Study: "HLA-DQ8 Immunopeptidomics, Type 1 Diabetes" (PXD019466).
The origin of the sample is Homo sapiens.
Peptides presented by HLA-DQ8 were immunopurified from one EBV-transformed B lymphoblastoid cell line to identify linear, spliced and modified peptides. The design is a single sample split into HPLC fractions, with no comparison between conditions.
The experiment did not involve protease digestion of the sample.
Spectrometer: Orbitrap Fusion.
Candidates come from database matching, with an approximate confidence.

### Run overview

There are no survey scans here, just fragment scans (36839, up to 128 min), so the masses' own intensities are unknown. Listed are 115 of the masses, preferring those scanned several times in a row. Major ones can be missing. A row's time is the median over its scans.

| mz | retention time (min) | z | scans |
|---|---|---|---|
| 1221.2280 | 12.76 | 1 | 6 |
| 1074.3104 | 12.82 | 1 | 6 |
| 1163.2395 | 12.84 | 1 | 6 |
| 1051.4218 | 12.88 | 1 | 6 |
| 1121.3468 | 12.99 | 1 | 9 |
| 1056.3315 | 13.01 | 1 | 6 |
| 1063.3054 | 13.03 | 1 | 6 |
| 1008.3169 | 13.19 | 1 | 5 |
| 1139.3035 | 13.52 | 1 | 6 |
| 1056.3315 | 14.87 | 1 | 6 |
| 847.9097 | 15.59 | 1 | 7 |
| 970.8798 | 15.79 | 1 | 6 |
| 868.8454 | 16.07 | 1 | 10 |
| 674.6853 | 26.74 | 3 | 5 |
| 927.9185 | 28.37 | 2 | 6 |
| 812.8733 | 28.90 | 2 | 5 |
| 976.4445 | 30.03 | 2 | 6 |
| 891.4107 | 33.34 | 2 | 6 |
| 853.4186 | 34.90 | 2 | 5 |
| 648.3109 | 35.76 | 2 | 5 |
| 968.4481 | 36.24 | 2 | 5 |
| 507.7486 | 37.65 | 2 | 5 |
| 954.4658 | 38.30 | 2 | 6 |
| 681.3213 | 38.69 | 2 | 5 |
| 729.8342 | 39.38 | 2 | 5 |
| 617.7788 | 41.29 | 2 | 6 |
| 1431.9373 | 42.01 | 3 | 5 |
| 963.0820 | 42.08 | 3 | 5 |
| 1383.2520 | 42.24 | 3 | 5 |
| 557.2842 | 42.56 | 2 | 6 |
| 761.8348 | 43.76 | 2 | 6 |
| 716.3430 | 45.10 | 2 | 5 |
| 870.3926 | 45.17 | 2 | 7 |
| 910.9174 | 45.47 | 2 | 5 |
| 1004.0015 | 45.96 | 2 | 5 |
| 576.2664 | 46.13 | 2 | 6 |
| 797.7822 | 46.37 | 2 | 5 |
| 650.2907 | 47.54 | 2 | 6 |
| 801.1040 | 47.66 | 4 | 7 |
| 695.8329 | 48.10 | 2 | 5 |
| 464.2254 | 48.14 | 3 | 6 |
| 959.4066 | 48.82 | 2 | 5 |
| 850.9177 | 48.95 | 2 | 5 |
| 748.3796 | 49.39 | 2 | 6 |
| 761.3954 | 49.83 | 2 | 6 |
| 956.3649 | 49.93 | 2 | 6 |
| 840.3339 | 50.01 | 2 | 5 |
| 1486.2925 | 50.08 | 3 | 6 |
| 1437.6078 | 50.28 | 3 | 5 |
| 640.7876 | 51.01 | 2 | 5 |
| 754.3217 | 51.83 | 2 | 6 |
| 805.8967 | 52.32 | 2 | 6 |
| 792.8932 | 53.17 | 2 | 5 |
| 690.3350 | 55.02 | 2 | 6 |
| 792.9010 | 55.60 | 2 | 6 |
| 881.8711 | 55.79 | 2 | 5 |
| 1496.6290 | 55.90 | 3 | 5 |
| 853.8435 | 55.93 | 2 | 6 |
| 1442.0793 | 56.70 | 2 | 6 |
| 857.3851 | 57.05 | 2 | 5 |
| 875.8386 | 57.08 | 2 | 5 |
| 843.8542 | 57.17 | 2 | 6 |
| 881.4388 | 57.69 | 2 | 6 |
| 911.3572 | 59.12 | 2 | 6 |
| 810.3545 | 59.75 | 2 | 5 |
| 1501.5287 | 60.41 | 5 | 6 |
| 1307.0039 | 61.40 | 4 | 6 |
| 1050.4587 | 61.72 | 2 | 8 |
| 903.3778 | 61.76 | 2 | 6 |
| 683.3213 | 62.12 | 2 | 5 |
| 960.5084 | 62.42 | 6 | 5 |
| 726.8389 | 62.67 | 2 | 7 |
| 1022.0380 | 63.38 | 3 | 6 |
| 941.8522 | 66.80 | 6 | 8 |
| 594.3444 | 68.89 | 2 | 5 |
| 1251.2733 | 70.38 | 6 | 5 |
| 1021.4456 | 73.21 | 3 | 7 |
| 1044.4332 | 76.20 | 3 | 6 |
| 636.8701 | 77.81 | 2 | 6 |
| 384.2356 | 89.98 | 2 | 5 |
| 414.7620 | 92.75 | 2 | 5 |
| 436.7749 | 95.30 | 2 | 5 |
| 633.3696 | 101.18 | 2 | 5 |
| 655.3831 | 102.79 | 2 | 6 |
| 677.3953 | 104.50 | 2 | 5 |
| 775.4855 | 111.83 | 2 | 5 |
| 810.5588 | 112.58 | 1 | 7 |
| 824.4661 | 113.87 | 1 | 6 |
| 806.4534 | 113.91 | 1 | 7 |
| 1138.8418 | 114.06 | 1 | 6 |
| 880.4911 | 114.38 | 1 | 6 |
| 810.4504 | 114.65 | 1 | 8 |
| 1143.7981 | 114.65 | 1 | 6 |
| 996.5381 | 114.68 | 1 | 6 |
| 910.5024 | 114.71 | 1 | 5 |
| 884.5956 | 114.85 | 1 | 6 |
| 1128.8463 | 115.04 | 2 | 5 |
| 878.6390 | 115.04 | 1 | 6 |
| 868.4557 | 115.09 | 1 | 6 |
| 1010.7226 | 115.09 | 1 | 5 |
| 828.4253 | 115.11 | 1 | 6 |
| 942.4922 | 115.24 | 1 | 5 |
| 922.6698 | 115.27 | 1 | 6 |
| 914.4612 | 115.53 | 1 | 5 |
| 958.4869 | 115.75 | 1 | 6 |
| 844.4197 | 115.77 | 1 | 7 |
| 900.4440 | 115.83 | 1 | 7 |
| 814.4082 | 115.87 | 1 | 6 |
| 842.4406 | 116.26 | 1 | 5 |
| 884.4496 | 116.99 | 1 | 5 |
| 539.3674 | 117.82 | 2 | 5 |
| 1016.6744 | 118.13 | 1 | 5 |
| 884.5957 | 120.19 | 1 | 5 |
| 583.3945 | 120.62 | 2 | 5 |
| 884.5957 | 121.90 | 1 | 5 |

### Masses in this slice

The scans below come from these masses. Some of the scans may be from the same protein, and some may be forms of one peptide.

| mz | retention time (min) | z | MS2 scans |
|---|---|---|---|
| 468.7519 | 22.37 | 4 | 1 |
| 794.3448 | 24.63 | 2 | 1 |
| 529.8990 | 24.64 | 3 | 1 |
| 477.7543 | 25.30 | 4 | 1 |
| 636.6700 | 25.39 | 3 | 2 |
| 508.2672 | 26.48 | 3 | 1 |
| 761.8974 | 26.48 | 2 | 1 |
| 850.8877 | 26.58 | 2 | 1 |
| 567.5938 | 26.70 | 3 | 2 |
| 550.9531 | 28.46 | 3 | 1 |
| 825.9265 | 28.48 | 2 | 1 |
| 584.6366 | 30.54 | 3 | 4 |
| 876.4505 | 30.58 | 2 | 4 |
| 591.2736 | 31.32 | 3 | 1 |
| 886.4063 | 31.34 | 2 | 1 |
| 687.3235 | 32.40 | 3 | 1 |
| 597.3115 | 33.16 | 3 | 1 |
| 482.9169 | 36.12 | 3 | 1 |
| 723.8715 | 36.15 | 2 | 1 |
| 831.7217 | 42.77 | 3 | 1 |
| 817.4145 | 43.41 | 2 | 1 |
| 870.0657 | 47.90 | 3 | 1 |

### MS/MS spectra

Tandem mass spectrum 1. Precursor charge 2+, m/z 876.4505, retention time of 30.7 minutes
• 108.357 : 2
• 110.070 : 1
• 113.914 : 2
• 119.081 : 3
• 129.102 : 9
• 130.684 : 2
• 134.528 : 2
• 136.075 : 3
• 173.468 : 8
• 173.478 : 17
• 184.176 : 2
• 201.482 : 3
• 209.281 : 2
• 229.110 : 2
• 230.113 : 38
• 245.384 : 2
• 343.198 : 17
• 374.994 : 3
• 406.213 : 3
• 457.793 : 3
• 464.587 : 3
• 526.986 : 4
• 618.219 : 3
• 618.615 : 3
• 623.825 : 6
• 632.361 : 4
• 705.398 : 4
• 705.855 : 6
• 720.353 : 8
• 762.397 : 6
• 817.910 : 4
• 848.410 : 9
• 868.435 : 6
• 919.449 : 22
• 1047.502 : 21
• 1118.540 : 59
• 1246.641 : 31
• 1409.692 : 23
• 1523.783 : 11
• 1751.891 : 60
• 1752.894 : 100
Assignments: p M+1 = 1752.894; p = 1751.891; y10 = 1118.540; b2 = 230.113; y11 = 1246.641; y12 = 1409.692; y8 = 919.449; y9 = 1047.502; b3 = 343.198; y7 = 848.410; y6 = 720.353; y11^2 = 623.825; b6 = 705.398; immonium Y = 136.075
What it could be:
#1 TQIYKAQAQTDRESL | 99%

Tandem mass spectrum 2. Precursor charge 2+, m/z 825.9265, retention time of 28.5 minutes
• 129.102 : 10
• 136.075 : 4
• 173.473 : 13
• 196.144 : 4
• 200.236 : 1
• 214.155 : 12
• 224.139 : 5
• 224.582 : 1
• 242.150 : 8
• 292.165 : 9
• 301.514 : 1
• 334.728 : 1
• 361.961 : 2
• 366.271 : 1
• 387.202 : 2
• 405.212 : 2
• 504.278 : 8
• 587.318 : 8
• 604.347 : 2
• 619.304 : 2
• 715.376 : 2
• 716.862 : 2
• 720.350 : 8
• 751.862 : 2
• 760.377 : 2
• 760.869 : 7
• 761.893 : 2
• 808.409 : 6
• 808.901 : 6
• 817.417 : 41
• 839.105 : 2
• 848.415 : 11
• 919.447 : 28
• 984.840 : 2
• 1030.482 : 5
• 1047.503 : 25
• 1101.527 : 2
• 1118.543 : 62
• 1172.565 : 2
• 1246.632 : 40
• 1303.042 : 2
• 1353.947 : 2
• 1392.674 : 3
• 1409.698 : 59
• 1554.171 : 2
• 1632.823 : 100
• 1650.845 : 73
Relative to scan 1, this peptide measures about 101.05 Da lighter. The peaks in common include scan 1's y6, y7, y8, y9, y10, y11 and y12. Moved by the same mass: that scan's b3 to 242.150 (b2 here), b6 to 604.347 (b5 here).
Assignments: p = 1650.845; y10 = 1118.543; y12 = 1409.698; p-NH3^2 = 817.417; y11 = 1246.632; y8 = 919.447; y9 = 1047.503; a2 = 214.155; y7 = 848.415; internal-YK = 292.165; y6 = 720.350; b2 = 242.150; b5-NH3 = 587.318; y4 = 504.278; y9-NH3 = 1030.482; b2-H2O = 224.139; immonium Y = 136.075; y12-NH3 = 1392.674; b13^2 = 760.377; b13-NH3^2 = 751.862; b6-NH3 = 715.376; y5 = 619.304; b3-H2O = 387.202; b5 = 604.347; b3 = 405.212; y10-NH3 = 1101.527; y13^2 = 761.893; b12^2 = 716.862
What it could be:
#1 QIYKAQAQTDRESL | 99%

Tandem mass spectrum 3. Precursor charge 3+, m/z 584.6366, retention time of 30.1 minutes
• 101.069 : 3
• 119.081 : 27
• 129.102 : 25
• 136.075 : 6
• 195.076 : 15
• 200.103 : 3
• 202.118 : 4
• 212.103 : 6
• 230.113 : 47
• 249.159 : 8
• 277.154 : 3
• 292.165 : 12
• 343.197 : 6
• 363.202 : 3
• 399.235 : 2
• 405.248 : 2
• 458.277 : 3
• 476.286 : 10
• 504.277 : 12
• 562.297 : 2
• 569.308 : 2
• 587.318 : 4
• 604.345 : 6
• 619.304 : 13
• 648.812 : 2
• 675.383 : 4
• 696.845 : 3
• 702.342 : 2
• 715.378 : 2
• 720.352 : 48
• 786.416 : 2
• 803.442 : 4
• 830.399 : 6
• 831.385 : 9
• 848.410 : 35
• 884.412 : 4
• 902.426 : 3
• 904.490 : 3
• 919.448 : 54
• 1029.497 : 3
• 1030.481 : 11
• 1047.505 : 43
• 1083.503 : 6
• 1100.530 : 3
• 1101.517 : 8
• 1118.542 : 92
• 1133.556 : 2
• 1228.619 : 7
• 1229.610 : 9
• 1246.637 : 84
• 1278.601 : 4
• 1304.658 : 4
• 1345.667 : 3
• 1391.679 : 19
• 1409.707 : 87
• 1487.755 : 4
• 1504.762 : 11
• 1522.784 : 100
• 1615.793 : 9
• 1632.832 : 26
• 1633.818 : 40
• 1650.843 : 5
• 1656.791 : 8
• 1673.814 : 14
Same neutral mass as scan 1, in a different charge state. Recurring here: that scan's b3, y6, y7, y8, y9, y10, y11 and y12.
Assignments: y13 = 1522.784; y10 = 1118.542; y12 = 1409.707; y11 = 1246.637; y8 = 919.448; y6 = 720.352; b2 = 230.113; y9 = 1047.505; y14-NH3 = 1633.818; y7 = 848.410; y14-H2O = 1632.832; y12-H2O = 1391.679; y5 = 619.304; y4 = 504.277; internal-YK = 292.165; y13-H2O = 1504.762; y9-NH3 = 1030.481; internal-IYKA = 476.286; y11-NH3 = 1229.610; y7-NH3 = 831.385; internal-IY-CO = 249.159; y10-NH3 = 1101.517; y11-H2O = 1228.619; y7-H2O = 830.399; immonium Y = 136.075; b2-H2O = 212.103; b3 = 343.197; y14 = 1650.843; a2 = 202.118; y9-H2O = 1029.497; immonium Q = 101.069; y8-NH3 = 902.426; internal-AQ = 200.103; y12-NH3^2 = 696.845; b8 = 904.490; internal-IY = 277.154; y10-H2O = 1100.530; internal-YKA = 363.202; y6-H2O = 702.342; internal-IYK = 405.248; internal-KAQA = 399.235
What it could be:
#1 TQIYKAQAQTDRESL | 99%

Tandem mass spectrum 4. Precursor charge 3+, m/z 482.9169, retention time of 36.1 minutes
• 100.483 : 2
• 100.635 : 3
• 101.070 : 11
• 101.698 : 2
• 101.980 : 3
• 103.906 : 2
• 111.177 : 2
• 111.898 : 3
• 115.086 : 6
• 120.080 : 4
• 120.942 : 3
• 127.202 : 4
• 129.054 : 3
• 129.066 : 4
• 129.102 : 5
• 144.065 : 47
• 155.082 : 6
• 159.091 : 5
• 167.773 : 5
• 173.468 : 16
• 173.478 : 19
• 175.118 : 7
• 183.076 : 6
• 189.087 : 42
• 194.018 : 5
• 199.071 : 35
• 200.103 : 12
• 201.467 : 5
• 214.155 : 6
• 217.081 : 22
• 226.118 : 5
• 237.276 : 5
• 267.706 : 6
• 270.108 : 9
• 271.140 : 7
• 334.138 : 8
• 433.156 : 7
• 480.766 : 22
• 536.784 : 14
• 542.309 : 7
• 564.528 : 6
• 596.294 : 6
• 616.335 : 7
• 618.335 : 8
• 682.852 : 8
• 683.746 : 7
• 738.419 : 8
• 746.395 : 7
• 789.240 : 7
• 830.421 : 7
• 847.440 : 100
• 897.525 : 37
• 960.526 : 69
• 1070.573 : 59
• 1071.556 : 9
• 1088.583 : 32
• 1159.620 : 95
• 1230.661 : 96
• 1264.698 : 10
Assignments: y6 = 847.440; y10 = 1230.661; y9 = 1159.620; y7 = 960.526; y8-H2O = 1070.573; a2 = 189.087; b2-H2O = 199.071; y8 = 1088.583; y7^2 = 480.766; b2 = 217.081; internal-AQ = 200.103; immonium Q = 101.070; y8-NH3 = 1071.556; b3-H2O = 270.108; y4 = 618.335; y2 = 334.138; y5 = 746.395; y6-NH3 = 830.421; internal-AAQ = 271.140; immonium W = 159.091
What it could be:
#1 DTAAQITQRKWE | 99%

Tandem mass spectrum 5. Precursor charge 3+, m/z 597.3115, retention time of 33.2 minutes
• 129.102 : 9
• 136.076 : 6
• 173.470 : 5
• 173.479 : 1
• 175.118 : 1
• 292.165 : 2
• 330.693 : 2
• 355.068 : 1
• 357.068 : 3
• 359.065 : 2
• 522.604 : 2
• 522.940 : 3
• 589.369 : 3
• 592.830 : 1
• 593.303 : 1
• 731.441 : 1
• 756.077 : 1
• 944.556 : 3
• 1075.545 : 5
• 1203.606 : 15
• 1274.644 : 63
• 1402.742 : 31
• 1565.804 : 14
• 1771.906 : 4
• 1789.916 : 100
Assignments: p = 1789.916; y11 = 1274.644; y12 = 1402.742; y10 = 1203.606; y13 = 1565.804; immonium Y = 136.076; y9 = 1075.545; y13^3 = 522.604; internal-YK = 292.165; y5^2 = 330.693; y1 = 175.118; y10-H2O^2 = 593.303
What it could be:
#1 (pyro)-QIYKAQAQTDRESLR | 99%

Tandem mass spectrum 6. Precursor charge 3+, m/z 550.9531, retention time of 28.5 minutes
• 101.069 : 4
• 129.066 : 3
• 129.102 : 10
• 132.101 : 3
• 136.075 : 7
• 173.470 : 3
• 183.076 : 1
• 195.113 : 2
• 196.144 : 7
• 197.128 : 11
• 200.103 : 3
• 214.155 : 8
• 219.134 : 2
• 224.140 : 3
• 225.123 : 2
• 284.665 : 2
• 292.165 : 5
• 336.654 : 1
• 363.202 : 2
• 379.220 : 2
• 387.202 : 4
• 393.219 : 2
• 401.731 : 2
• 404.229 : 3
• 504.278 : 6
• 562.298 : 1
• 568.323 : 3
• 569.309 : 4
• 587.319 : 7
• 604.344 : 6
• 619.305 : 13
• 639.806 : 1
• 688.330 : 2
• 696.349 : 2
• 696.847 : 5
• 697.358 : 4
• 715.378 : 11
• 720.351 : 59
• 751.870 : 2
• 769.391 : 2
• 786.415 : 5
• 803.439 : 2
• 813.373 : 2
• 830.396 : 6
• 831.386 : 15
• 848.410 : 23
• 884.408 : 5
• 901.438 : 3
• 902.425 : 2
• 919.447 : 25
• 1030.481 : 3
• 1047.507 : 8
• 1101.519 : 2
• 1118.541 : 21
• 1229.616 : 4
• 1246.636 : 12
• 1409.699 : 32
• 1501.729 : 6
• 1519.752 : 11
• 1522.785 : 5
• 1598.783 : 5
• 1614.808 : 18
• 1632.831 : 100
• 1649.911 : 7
The same neutral mass as scan 2, at another charge and at about the same time. The peaks in common include that scan's y5, y6, y7, y8, y9, y10, y11 and y12.
Assignments: y6 = 720.351; y12 = 1409.699; y8 = 919.447; y7 = 848.410; y10 = 1118.541; y7-NH3 = 831.386; y5 = 619.305; y11 = 1246.636; b6-NH3 = 715.378; b13 = 1519.752; y9 = 1047.507; a2 = 214.155; immonium Y = 136.075; b5-NH3 = 587.319; b5 = 604.344; y4 = 504.278; b13-H2O = 1501.729; y7-H2O = 830.396; internal-YK = 292.165; b7-NH3 = 786.415; y13 = 1522.785; y12-NH3^2 = 696.847; y11-NH3 = 1229.616; a1 = 101.069; b3-H2O = 387.202; y9-NH3 = 1030.481; b2-H2O = 224.140; internal-AQ = 200.103; y1 = 132.101; y8-H2O = 901.438; y8-NH3 = 902.425; b7 = 803.439; y12-H2O^2 = 696.349; y10-NH3 = 1101.519; b13-NH3^2 = 751.870; b7-H2O^2 = 393.219; internal-YKA = 363.202; y2 = 219.134; b2-NH3 = 225.123
What it could be:
#1 QIYKAQAQTDRESL | 99%

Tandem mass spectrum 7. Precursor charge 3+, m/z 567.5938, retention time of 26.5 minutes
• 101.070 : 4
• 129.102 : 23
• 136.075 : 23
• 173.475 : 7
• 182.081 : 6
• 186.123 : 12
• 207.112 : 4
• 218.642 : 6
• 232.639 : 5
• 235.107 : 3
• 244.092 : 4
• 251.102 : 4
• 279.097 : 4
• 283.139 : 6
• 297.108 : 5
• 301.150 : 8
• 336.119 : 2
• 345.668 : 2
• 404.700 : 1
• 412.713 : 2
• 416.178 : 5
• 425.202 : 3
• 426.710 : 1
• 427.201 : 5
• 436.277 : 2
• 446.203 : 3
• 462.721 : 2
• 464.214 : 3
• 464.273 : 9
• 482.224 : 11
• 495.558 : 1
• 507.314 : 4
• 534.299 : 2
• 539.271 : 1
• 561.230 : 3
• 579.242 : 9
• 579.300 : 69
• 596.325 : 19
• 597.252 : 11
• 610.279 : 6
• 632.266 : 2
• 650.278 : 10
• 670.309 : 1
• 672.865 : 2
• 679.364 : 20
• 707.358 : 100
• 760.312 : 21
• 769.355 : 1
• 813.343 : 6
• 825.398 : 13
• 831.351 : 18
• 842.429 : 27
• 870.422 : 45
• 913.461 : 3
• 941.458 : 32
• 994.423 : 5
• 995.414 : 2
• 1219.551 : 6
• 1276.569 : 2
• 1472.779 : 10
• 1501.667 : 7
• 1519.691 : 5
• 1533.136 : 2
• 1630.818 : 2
Assignments: b6 = 707.358; b5 = 579.300; b7 = 870.422; b8 = 941.458; a7 = 842.429; immonium Y = 136.075; y6 = 760.312; a6 = 679.364; y7 = 831.351; internal-GK = 186.123; y5 = 597.252; y4 = 482.224; b4 = 464.273; y5-H2O = 579.242; internal-DGK = 301.150; y1 = 182.081; b10^2 = 610.279; b10 = 1219.551; y7-H2O = 813.343; b13 = 1519.691; y2 = 297.108; y8 = 994.423; b7-NH3^2 = 427.201; b4^2 = 232.639; y7^2 = 416.178; y2-H2O = 279.097; internal-YA-CO = 207.112; immonium Q = 101.070; internal-DQ = 244.092; y3 = 425.202; a8 = 913.461; internal-YA = 235.107; y4-H2O = 464.214; b11 = 1276.569; b8-NH3^2 = 462.721; a4 = 436.277; b6-NH3^2 = 345.668; internal-YDG = 336.119; b7-H2O^2 = 426.710
What it could be:
#1 LRGHDQYAYDGKDY | 99%

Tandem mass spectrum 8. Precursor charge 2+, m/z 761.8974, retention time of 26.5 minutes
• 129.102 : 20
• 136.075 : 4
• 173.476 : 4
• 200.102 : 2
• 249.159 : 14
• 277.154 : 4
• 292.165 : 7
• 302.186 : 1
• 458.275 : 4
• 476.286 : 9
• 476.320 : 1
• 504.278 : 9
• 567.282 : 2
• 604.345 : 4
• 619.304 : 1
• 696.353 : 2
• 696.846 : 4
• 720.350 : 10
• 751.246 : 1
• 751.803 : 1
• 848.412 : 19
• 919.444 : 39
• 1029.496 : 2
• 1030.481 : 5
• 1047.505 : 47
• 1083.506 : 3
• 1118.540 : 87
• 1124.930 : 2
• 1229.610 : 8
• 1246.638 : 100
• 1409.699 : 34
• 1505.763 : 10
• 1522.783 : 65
Compared with scan 6, the neutral mass is about 128.06 Da lighter. Shared peaks include that scan's y5, y6, y7, y8, y9, y10, y11 and y12. Moved by the same mass: scan 6's b5 to 476.286 (b4 here).
Assignments: y11 = 1246.638; y10 = 1118.540; p = 1522.783; y9 = 1047.505; y8 = 919.444; y12 = 1409.699; y7 = 848.412; a2 = 249.159; y6 = 720.350; b4 = 476.286; y4 = 504.278; y11-NH3 = 1229.610; internal-YK = 292.165; y9-NH3 = 1030.481; immonium Y = 136.075; y12-NH3^2 = 696.846; b5 = 604.345; b4-H2O = 458.275; b2 = 277.154; y9-H2O = 1029.496; b12^2 = 696.353; internal-AQ = 200.102; y5 = 619.304
What it could be:
#1 IYKAQAQTDRESL | 99%

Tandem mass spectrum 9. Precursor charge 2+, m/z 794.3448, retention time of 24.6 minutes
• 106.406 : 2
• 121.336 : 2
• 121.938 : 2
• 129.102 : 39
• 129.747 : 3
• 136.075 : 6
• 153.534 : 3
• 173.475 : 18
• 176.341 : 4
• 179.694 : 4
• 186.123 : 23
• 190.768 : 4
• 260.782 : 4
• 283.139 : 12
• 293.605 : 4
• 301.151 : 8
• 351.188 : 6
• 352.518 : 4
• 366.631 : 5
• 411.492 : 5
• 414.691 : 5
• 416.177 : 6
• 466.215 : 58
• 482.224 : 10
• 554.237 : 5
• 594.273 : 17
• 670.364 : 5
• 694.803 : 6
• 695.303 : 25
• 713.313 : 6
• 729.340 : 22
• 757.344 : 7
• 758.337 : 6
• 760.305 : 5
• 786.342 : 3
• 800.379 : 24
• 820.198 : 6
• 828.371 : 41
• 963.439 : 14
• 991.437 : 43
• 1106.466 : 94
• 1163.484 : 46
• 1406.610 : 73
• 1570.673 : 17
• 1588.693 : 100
Against scan 7, the neutral mass is about 113.08 Da lighter. Recurring here: scan 7's y4, y6 and y7^2. Shifted by that mass: that scan's b4 to 351.188 (b3 here), b5 to 466.215 (b4 here), b6 to 594.273 (b5 here), b7 to 757.344 (b6 here), b8 to 828.371 (b7 here).
Assignments: b9 = 1106.466; b12 = 1406.610; b4 = 466.215; b10 = 1163.484; b8 = 991.437; b7 = 828.371; a7 = 800.379; internal-GK = 186.123; a6 = 729.340; b5 = 594.273; a8 = 963.439; y4 = 482.224; internal-DGK = 301.151; b6 = 757.344; immonium Y = 136.075; b3 = 351.188; b12-H2O^2 = 694.803; y7^2 = 416.177; y6 = 760.305; b7^2 = 414.691
What it could be:
#1 RGHDQYAYDGKDY | 99%

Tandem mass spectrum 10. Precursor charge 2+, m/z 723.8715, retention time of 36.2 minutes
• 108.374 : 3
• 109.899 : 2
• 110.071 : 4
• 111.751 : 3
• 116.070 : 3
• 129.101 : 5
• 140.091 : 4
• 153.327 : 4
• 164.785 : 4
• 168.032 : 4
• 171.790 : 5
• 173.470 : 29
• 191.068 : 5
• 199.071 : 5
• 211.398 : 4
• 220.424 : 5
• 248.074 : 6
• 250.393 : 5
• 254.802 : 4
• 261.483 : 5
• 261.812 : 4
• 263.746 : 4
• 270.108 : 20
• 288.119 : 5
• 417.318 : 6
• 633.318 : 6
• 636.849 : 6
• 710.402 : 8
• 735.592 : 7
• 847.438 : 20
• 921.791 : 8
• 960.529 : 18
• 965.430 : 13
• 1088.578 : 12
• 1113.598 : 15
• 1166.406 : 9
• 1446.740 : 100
The same neutral mass as scan 4, at another charge and at about the same time. Recurring here: scan 4's y6, y7 and y8.
Assignments: y6 = 847.438; b3-H2O = 270.108; y7 = 960.529; b10 = 1113.598; y8 = 1088.578; b3 = 288.119; b2-H2O = 199.071
What it could be:
#1 DTAAQITQRKWE | 90%

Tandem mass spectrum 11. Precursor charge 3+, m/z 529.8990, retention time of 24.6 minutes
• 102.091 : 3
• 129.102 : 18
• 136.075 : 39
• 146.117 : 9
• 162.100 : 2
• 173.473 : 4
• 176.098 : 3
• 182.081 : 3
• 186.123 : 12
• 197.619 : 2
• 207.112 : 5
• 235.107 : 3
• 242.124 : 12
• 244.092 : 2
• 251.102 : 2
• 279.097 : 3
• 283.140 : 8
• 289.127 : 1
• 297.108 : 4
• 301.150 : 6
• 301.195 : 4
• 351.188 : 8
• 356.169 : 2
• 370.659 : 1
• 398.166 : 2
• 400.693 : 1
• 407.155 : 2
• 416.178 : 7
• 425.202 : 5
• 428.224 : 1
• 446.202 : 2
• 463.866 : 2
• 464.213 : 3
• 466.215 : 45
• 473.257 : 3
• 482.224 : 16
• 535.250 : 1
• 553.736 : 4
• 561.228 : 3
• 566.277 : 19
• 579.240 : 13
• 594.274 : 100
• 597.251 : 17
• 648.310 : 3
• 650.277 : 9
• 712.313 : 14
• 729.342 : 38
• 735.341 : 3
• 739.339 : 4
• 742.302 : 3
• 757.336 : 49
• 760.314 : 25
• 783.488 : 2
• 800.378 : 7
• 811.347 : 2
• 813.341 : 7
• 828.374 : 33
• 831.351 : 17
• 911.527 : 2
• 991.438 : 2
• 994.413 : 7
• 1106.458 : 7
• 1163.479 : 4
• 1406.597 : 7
Same neutral mass as scan 9, in a different charge state and at about the same time. The peaks in common include scan 9's b7, b8, b9, b10, b12, y4, y6 and y7^2.
Assignments: b5 = 594.274; b6 = 757.336; b4 = 466.215; immonium Y = 136.075; a6 = 729.342; b7 = 828.374; y6 = 760.314; a5 = 566.277; y5 = 597.251; y7 = 831.351; y4 = 482.224; y5-H2O = 579.240; internal-GK = 186.123; b3 = 351.188; b12 = 1406.597; y7^2 = 416.178; y8 = 994.413; b9 = 1106.458; y7-H2O = 813.341; a7 = 800.378; internal-DGK = 301.150; y3 = 425.202; internal-YA-CO = 207.112; y2 = 297.108; b9^2 = 553.736; b10 = 1163.479; y1 = 182.081; y4-H2O = 464.213; b3^2 = 176.098; internal-YA = 235.107; y6-H2O = 742.302; y2-H2O = 279.097; internal-DQY = 407.155; b8 = 991.438; b7-NH3 = 811.347; internal-DQ = 244.092; b5-NH3^2 = 289.127; b6-NH3^2 = 370.659
What it could be:
#1 RGHDQYAYDGKDY | 99%

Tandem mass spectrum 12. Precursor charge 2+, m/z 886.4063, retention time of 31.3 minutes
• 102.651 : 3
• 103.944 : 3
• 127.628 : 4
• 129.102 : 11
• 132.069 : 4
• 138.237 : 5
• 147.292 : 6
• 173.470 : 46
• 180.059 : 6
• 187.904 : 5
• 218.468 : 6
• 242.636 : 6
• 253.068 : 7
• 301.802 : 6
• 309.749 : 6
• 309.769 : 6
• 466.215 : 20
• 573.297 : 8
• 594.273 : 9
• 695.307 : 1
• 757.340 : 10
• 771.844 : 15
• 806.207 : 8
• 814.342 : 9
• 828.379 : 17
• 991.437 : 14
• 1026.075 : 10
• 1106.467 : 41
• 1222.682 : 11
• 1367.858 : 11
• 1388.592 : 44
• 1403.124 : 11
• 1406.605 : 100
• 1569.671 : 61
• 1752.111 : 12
Compared with scan 11, the neutral mass is about 184.12 Da heavier. Recurring here: that scan's b4, b5, b6, b7, b8, b9 and b12.
Assignments: b12 = 1406.605; b13 = 1569.671; b12-H2O = 1388.592; b9 = 1106.467; b4 = 466.215; b7 = 828.379; b8 = 991.437; b6 = 757.340; b5 = 594.273
What it could be:
#1 RGHDQYAYDGKDYIA | 99%

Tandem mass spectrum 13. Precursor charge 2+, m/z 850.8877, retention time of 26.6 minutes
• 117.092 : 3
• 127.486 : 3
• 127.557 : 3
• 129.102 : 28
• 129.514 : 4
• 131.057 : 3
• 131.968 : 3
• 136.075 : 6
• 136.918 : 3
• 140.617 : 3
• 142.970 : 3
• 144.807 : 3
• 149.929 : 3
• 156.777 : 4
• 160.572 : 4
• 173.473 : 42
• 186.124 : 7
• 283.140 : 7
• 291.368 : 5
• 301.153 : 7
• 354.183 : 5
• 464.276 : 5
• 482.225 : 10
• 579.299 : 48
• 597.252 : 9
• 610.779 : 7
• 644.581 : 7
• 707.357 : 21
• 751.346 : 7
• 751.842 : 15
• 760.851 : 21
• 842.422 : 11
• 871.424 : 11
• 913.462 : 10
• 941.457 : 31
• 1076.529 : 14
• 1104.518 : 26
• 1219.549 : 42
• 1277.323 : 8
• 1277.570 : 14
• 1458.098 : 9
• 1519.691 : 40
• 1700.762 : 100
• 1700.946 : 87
Same neutral mass as scan 7, at another charge and at about the same time. Recurring here: that scan's b4, b5, b6, b8, b10, b13, y4 and y5.
Assignments: p = 1700.762; b5 = 579.299; b10 = 1219.549; b13 = 1519.691; b8 = 941.457; b9 = 1104.518; b6 = 707.357; b13-NH3^2 = 751.842; a9 = 1076.529; a8 = 913.462; y4 = 482.225; y5 = 597.252; b13-H2O^2 = 751.346; internal-DGK = 301.153; immonium Y = 136.075; b4 = 464.276
What it could be:
#1 LRGHDQYAYDGKDY | 99%

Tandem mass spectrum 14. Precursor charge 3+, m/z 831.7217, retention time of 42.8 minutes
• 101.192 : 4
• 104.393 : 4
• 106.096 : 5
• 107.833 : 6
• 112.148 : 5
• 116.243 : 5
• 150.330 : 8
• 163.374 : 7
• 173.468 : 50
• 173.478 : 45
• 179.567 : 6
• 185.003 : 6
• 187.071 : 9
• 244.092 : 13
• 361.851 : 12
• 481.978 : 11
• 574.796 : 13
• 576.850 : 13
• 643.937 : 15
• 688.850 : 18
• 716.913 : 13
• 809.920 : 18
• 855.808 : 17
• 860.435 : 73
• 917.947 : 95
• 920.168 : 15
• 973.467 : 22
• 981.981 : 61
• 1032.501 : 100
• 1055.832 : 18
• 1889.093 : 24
Assignments: y18^2 = 1032.501; y16^2 = 917.947; y15^2 = 860.435; y17^2 = 981.981; y17-NH3^2 = 973.467; y12^2 = 688.850; y14^2 = 809.920; internal-DQ = 244.092; y10^2 = 574.796; b2 = 187.071
What it could be:
#1 GEDQTQDTELVETRPAGDRTFQ | 90%

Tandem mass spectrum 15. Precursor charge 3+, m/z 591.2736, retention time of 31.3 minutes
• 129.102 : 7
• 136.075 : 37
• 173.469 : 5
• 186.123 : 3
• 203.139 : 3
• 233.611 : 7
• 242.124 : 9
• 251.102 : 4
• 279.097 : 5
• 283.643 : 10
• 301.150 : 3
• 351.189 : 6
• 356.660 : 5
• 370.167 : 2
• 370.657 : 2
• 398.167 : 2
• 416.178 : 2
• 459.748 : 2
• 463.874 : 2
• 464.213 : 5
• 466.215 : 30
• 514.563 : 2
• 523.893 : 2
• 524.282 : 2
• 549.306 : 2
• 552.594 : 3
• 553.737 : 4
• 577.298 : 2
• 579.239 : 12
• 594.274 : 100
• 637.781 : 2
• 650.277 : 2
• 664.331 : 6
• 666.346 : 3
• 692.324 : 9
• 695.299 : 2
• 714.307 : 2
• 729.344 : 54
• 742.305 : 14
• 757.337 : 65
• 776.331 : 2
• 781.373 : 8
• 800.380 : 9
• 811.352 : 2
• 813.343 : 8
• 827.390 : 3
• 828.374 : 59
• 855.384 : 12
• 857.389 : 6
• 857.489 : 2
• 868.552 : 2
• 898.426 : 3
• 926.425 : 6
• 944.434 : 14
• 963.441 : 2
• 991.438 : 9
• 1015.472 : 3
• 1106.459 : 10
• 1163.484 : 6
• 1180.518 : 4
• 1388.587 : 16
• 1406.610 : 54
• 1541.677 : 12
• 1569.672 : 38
The same neutral mass as scan 12, in a different charge state and at about the same time. The peaks in common include scan 12's b4, b5, b6, b7, b8, b9, b12 and b13.
Assignments: b5 = 594.274; b6 = 757.337; b7 = 828.374; a6 = 729.344; b12 = 1406.610; b13 = 1569.672; immonium Y = 136.075; b4 = 466.215; b12-H2O = 1388.587; y8 = 944.434; a13 = 1541.677; b9 = 1106.459; a7 = 800.380; b8 = 991.438; y7 = 781.373; b4^2 = 233.611; y8-H2O = 926.425; b10 = 1163.484; b3 = 351.189; y8-NH3^2 = 464.213; internal-YD = 279.097; b9^2 = 553.737; internal-YD-CO = 251.102; y9 = 1015.472; internal-GK = 186.123; internal-DGK = 301.150; y6 = 666.346; y2 = 203.139; b12-NH3^2 = 695.299; b13-H2O^2 = 776.331; b6-NH3^2 = 370.657; a8 = 963.441; internal-DGKD = 416.178; b11-NH3^2 = 637.781; b6-H2O^2 = 370.167; b7-NH3 = 811.352
What it could be:
#1 RGHDQYAYDGKDYIA | 99%

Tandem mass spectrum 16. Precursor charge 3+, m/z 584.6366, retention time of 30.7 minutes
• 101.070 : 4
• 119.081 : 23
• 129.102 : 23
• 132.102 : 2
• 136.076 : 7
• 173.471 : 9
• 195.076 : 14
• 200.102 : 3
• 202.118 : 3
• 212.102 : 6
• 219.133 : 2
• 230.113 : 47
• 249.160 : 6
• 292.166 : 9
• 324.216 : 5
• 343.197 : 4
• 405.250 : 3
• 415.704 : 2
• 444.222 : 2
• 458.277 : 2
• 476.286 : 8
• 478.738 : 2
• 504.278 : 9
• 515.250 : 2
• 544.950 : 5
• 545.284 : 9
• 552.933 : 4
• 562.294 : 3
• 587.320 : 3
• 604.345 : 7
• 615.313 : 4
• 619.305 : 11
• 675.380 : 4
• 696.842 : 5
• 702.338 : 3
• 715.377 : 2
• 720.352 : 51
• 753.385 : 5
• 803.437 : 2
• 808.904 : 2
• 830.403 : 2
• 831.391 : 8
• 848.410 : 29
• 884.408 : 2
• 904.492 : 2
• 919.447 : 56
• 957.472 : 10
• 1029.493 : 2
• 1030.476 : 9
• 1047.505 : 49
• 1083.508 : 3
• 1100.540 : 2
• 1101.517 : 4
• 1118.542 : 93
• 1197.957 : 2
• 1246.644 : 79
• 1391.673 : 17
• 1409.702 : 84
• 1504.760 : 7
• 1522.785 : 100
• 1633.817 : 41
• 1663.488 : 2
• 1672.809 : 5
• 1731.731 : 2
Same precursor as scan 3. Recurring here: scan 3's y6, y7, y8, y9, y10, y11, y12 and y13.
Assignments: y13 = 1522.785; y10 = 1118.542; y12 = 1409.702; y11 = 1246.644; y8 = 919.447; y6 = 720.352; y9 = 1047.505; b2 = 230.113; y14-NH3 = 1633.817; y7 = 848.410; y5 = 619.305; internal-YK = 292.166; y9-NH3 = 1030.476; y4 = 504.278; internal-IYKA = 476.286; y7-NH3 = 831.391; immonium Y = 136.076; b2-H2O = 212.102; y13-NH3^2 = 753.385; y12-NH3^2 = 696.842; b3 = 343.197; immonium Q = 101.070; y11-NH3^2 = 615.313; y10-NH3 = 1101.517; internal-AQ = 200.102; a2 = 202.118; y6-H2O = 702.338; internal-IYK = 405.250; y2 = 219.133; b8 = 904.492; y10-H2O = 1100.540; y9-H2O^2 = 515.250; y9-H2O = 1029.493; y1 = 132.102; y7-H2O = 830.403; y7-H2O^2 = 415.704
What it could be:
#1 TQIYKAQAQTDRESL | 99%

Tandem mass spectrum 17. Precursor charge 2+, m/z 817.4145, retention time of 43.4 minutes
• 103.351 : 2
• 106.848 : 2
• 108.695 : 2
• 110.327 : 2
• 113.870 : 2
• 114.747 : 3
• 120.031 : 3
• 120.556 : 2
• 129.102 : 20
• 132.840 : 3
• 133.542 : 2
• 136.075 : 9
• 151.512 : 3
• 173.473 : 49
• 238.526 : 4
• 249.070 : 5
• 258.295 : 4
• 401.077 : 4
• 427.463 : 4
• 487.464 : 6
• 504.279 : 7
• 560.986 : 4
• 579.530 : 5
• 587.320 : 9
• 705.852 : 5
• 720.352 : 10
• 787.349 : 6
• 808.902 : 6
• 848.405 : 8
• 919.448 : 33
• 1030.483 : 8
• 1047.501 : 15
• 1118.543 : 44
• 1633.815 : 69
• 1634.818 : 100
Compared with scan 6, the neutral mass is about 17.02 Da lighter. Shared peaks include that scan's y4, y6, y7, y8, y9 and y10. Moved by the same mass: that scan's b5 to 587.320.
Assignments: p M+1 = 1634.818; p = 1633.815; y10 = 1118.543; y8 = 919.448; y9 = 1047.501; y6 = 720.352; b5 = 587.320; immonium Y = 136.075; y9-NH3 = 1030.483; y7 = 848.405; y4 = 504.279; p-NH3^2 = 808.902
What it could be:
#1 (pyro)-QIYKAQAQTDRESL | 90%

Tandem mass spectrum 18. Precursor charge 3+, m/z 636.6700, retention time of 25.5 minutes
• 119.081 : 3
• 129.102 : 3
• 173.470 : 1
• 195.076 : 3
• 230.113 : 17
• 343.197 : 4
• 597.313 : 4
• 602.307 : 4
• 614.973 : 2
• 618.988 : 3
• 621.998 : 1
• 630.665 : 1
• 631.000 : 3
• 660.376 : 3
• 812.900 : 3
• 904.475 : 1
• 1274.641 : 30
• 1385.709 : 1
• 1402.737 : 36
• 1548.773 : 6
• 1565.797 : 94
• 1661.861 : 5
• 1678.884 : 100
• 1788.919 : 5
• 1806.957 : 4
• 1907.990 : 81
Compared with scan 3, this peptide measures about 156.10 Da heavier. Shared peaks include scan 3's b2 and b3. Shifted by that mass: that scan's y4 to 660.376 (y5 here), y10 to 1274.641 (y11 here), y11 to 1402.737 (y12 here), y12 to 1565.797 (y13 here), y13 to 1678.884 (y14 here).
Assignments: y14 = 1678.884; y13 = 1565.797; p = 1907.990; y12 = 1402.737; y11 = 1274.641; b2 = 230.113; y13-NH3 = 1548.773; y14-NH3 = 1661.861; y15-H2O = 1788.919; y10^2 = 602.307; b3 = 343.197; y15 = 1806.957; y5 = 660.376; y12-NH3 = 1385.709; p-H2O^3 = 630.665
What it could be:
#1 TQIYKAQAQTDRESLR | 99%

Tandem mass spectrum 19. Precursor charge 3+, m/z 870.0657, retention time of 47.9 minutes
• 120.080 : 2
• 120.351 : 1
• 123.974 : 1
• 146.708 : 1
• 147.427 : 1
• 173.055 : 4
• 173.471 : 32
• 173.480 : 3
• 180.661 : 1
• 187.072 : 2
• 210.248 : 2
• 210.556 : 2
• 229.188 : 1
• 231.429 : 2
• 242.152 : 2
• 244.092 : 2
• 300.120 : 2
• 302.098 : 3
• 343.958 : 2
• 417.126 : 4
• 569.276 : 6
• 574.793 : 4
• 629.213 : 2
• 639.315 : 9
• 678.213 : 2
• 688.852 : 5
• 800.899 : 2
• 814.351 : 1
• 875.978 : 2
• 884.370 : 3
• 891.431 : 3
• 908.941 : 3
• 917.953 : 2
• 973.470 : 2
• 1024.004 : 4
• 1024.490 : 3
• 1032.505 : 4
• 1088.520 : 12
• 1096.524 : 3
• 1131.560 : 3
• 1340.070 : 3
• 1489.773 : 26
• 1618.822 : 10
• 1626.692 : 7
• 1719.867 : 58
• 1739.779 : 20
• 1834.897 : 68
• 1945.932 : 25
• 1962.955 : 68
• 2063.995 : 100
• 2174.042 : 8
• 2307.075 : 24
Against scan 14, this peptide measures about 115.03 Da heavier. Recurring here: scan 14's y10^2, y12^2, y16^2 and y18^2. Moved by the same mass: scan 14's b2 to 302.098 (b3 here).
Assignments: y18 = 2063.995; y16 = 1834.897; y17 = 1962.955; y15 = 1719.867; y13 = 1489.773; y17-NH3 = 1945.932; y20 = 2307.075; y14 = 1618.822; y11^2 = 639.315; y19-H2O = 2174.042; y12^2 = 688.852; y10^2 = 574.793; y18^2 = 1032.505; b2 = 173.055; b4 = 417.126; b3 = 302.098; y8 = 891.431; y19^2 = 1096.524; y10-NH3 = 1131.560; y16-H2O^2 = 908.941; b6-NH3 = 629.213; y14-H2O^2 = 800.899; internal-GE = 187.072; internal-DQ = 244.092; y17-NH3^2 = 973.470; y16^2 = 917.953; immonium F = 120.080
What it could be:
#1 DGEDQTQDTELVETRPAGDRTFQ | 99%

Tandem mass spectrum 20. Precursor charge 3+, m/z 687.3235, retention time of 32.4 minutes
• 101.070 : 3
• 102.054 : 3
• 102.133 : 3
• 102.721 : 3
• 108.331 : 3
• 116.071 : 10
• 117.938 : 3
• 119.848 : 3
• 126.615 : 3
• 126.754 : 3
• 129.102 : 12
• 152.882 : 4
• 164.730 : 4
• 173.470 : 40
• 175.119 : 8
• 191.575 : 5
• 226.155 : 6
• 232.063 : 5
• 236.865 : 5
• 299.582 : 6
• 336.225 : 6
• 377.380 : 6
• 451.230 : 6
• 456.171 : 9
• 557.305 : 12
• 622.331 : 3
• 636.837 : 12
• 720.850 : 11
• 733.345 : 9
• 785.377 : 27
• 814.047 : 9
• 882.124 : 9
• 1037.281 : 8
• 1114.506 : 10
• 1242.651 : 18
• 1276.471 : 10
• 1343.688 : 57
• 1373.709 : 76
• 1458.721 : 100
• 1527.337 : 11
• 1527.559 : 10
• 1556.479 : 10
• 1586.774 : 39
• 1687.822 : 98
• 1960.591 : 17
Assignments: y13 = 1458.721; y15 = 1687.822; y12 = 1343.688; y14 = 1586.774; y14-NH3^2 = 785.377; y11 = 1242.651; y10^2 = 557.305; y13-H2O^2 = 720.850; b4-H2O = 456.171; y1 = 175.119; y8^2 = 451.230; a1 = 102.054; immonium Q = 101.070
What it could be:
#1 EDQTQDTELVETRPAGDR | 90%

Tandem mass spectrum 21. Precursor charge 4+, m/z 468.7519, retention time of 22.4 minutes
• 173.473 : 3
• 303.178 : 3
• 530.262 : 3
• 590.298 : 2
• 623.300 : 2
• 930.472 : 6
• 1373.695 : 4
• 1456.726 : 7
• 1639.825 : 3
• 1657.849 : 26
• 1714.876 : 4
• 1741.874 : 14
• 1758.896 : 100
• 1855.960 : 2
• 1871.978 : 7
Assignments: y14 = 1758.896; y13 = 1657.849; y14-NH3 = 1741.874; p = 1871.978; y8 = 930.472; y11 = 1373.695; y13-H2O = 1639.825; y9^2 = 530.262; y2 = 303.178; y10^2 = 623.300
What it could be:
#1 ITQRKWEAAREAEQR | 99%

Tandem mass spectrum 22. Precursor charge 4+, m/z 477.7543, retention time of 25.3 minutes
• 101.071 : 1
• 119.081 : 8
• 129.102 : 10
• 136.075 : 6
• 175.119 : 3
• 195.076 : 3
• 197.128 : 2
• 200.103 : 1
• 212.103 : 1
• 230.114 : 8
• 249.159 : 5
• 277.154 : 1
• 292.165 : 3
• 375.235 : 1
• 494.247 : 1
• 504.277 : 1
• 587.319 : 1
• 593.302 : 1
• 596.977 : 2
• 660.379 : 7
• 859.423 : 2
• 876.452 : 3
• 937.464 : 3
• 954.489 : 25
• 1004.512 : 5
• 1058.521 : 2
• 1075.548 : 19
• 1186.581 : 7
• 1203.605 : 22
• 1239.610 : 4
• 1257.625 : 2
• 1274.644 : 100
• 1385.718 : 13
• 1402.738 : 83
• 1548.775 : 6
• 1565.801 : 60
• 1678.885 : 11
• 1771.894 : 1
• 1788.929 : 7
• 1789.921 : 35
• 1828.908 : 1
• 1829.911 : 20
The same neutral mass as scan 18, in a different charge state and at about the same time. Recurring here: scan 18's b2, y5, y11, y12, y13 and y14.
Assignments: y11 = 1274.644; y12 = 1402.738; y13 = 1565.801; y15-NH3 = 1789.921; y10 = 1203.605; y9 = 1075.548; y12-NH3 = 1385.718; y14 = 1678.885; b2 = 230.114; y5 = 660.379; y10-NH3 = 1186.581; y15-H2O = 1788.929; y13-NH3 = 1548.775; immonium Y = 136.075; y8 = 1004.512; internal-IY-CO = 249.159; y7 = 876.452; y1 = 175.119; internal-YK = 292.165; y11-NH3 = 1257.625; y7-NH3 = 859.423; y9-NH3 = 1058.521; b2-H2O = 212.103; y4 = 504.277; internal-AQ = 200.103; y3 = 375.235; y10-H2O^2 = 593.302; immonium Q = 101.071; internal-IY = 277.154; y8-NH3^2 = 494.247
What it could be:
#1 TQIYKAQAQTDRESLR | 99%

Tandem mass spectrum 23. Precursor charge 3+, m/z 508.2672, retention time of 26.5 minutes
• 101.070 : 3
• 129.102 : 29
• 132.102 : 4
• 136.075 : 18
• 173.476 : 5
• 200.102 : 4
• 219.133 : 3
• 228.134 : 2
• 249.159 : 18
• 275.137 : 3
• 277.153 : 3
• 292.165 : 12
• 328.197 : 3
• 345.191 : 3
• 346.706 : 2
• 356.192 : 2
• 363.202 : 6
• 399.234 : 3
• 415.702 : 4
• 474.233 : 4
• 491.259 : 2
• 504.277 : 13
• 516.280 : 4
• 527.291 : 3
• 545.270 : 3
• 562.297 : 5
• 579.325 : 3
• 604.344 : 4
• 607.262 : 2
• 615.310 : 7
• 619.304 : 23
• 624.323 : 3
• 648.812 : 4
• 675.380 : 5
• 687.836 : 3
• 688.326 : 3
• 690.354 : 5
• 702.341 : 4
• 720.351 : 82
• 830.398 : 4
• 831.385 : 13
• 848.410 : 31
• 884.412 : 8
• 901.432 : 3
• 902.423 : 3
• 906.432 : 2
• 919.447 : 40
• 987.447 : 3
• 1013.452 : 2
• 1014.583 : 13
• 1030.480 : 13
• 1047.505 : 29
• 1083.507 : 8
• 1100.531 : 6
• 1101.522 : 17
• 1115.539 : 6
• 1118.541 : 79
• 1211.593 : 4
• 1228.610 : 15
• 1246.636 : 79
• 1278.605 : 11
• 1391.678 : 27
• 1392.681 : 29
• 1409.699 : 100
Same neutral mass as scan 8, in a different charge state and at about the same time. The peaks in common include scan 8's y5, y6, y7, y8, y9, y10, y11 and y12.
Assignments: y12 = 1409.699; y6 = 720.351; y10 = 1118.541; y11 = 1246.636; y8 = 919.447; y7 = 848.410; y9 = 1047.505; y12-NH3 = 1392.681; b12 = 1391.678; y5 = 619.304; a2 = 249.159; immonium Y = 136.075; y10-NH3 = 1101.522; y4 = 504.277; y9-NH3 = 1030.480; y7-NH3 = 831.385; internal-YK = 292.165; y11-NH3^2 = 615.310; y10-H2O = 1100.531; internal-YKA = 363.202; b6 = 675.380; y1 = 132.102; y7-H2O = 830.398; y7-H2O^2 = 415.702; b5 = 604.344; internal-AQ = 200.102; y6-H2O = 702.341; internal-KAQA = 399.234; b2 = 277.153; immonium Q = 101.070; y8-H2O = 901.432; b12-NH3^2 = 687.836; y8-NH3 = 902.423; y2 = 219.133; internal-KAQ = 328.197; internal-YKAQ = 491.259
What it could be:
#1 IYKAQAQTDRESL | 99%

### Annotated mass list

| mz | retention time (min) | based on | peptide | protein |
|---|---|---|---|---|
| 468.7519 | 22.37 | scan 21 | ITQRKWEAAREAEQR | HLA-B |
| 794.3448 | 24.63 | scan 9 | RGHDQYAYDGKDY | HLA-B |
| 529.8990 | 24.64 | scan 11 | RGHDQYAYDGKDY | HLA-B |
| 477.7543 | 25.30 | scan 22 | TQIYKAQAQTDRESLR | HLA-B |
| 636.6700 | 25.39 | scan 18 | TQIYKAQAQTDRESLR | HLA-B |
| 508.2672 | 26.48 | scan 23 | IYKAQAQTDRESL | HLA-B |
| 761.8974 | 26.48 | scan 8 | IYKAQAQTDRESL | HLA-B |
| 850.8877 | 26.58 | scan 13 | LRGHDQYAYDGKDY | HLA-B |
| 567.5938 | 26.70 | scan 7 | LRGHDQYAYDGKDY | HLA-B |
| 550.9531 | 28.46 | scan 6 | QIYKAQAQTDRESL | HLA-B |
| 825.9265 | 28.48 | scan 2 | QIYKAQAQTDRESL | HLA-B |
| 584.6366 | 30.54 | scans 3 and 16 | TQIYKAQAQTDRESL | HLA-B |
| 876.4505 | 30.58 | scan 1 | TQIYKAQAQTDRESL | HLA-B |
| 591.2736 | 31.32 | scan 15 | RGHDQYAYDGKDYIA | HLA-B |
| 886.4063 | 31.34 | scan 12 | RGHDQYAYDGKDYIA | HLA-B |
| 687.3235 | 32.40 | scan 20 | EDQTQDTELVETRPAGDR | HLA-B |
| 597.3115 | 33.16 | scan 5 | (pyro)-QIYKAQAQTDRESLR | HLA-B |
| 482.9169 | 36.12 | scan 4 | DTAAQITQRKWE | HLA-B |
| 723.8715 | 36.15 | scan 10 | DTAAQITQRKWE | HLA-B |
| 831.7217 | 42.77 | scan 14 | GEDQTQDTELVETRPAGDRTFQ | HLA-B |
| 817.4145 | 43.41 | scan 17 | (pyro)-QIYKAQAQTDRESL | HLA-B |
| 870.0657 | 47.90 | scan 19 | DGEDQTQDTELVETRPAGDRTFQ | HLA-B |

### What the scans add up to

- Scans 1, 2, 3, 4, 5, 6, 7, 8, 9, 10, 11, 12, 13, 14, 15, 16, 17, 18, 19, 20, 21, 22 and 23: 13 peptides of HLA class I histocompatibility antigen, B alpha chain (HLA-B, P01889). These scans cover residues 88-103, 134-149, 161-180 and 244-266 of its 362 residues.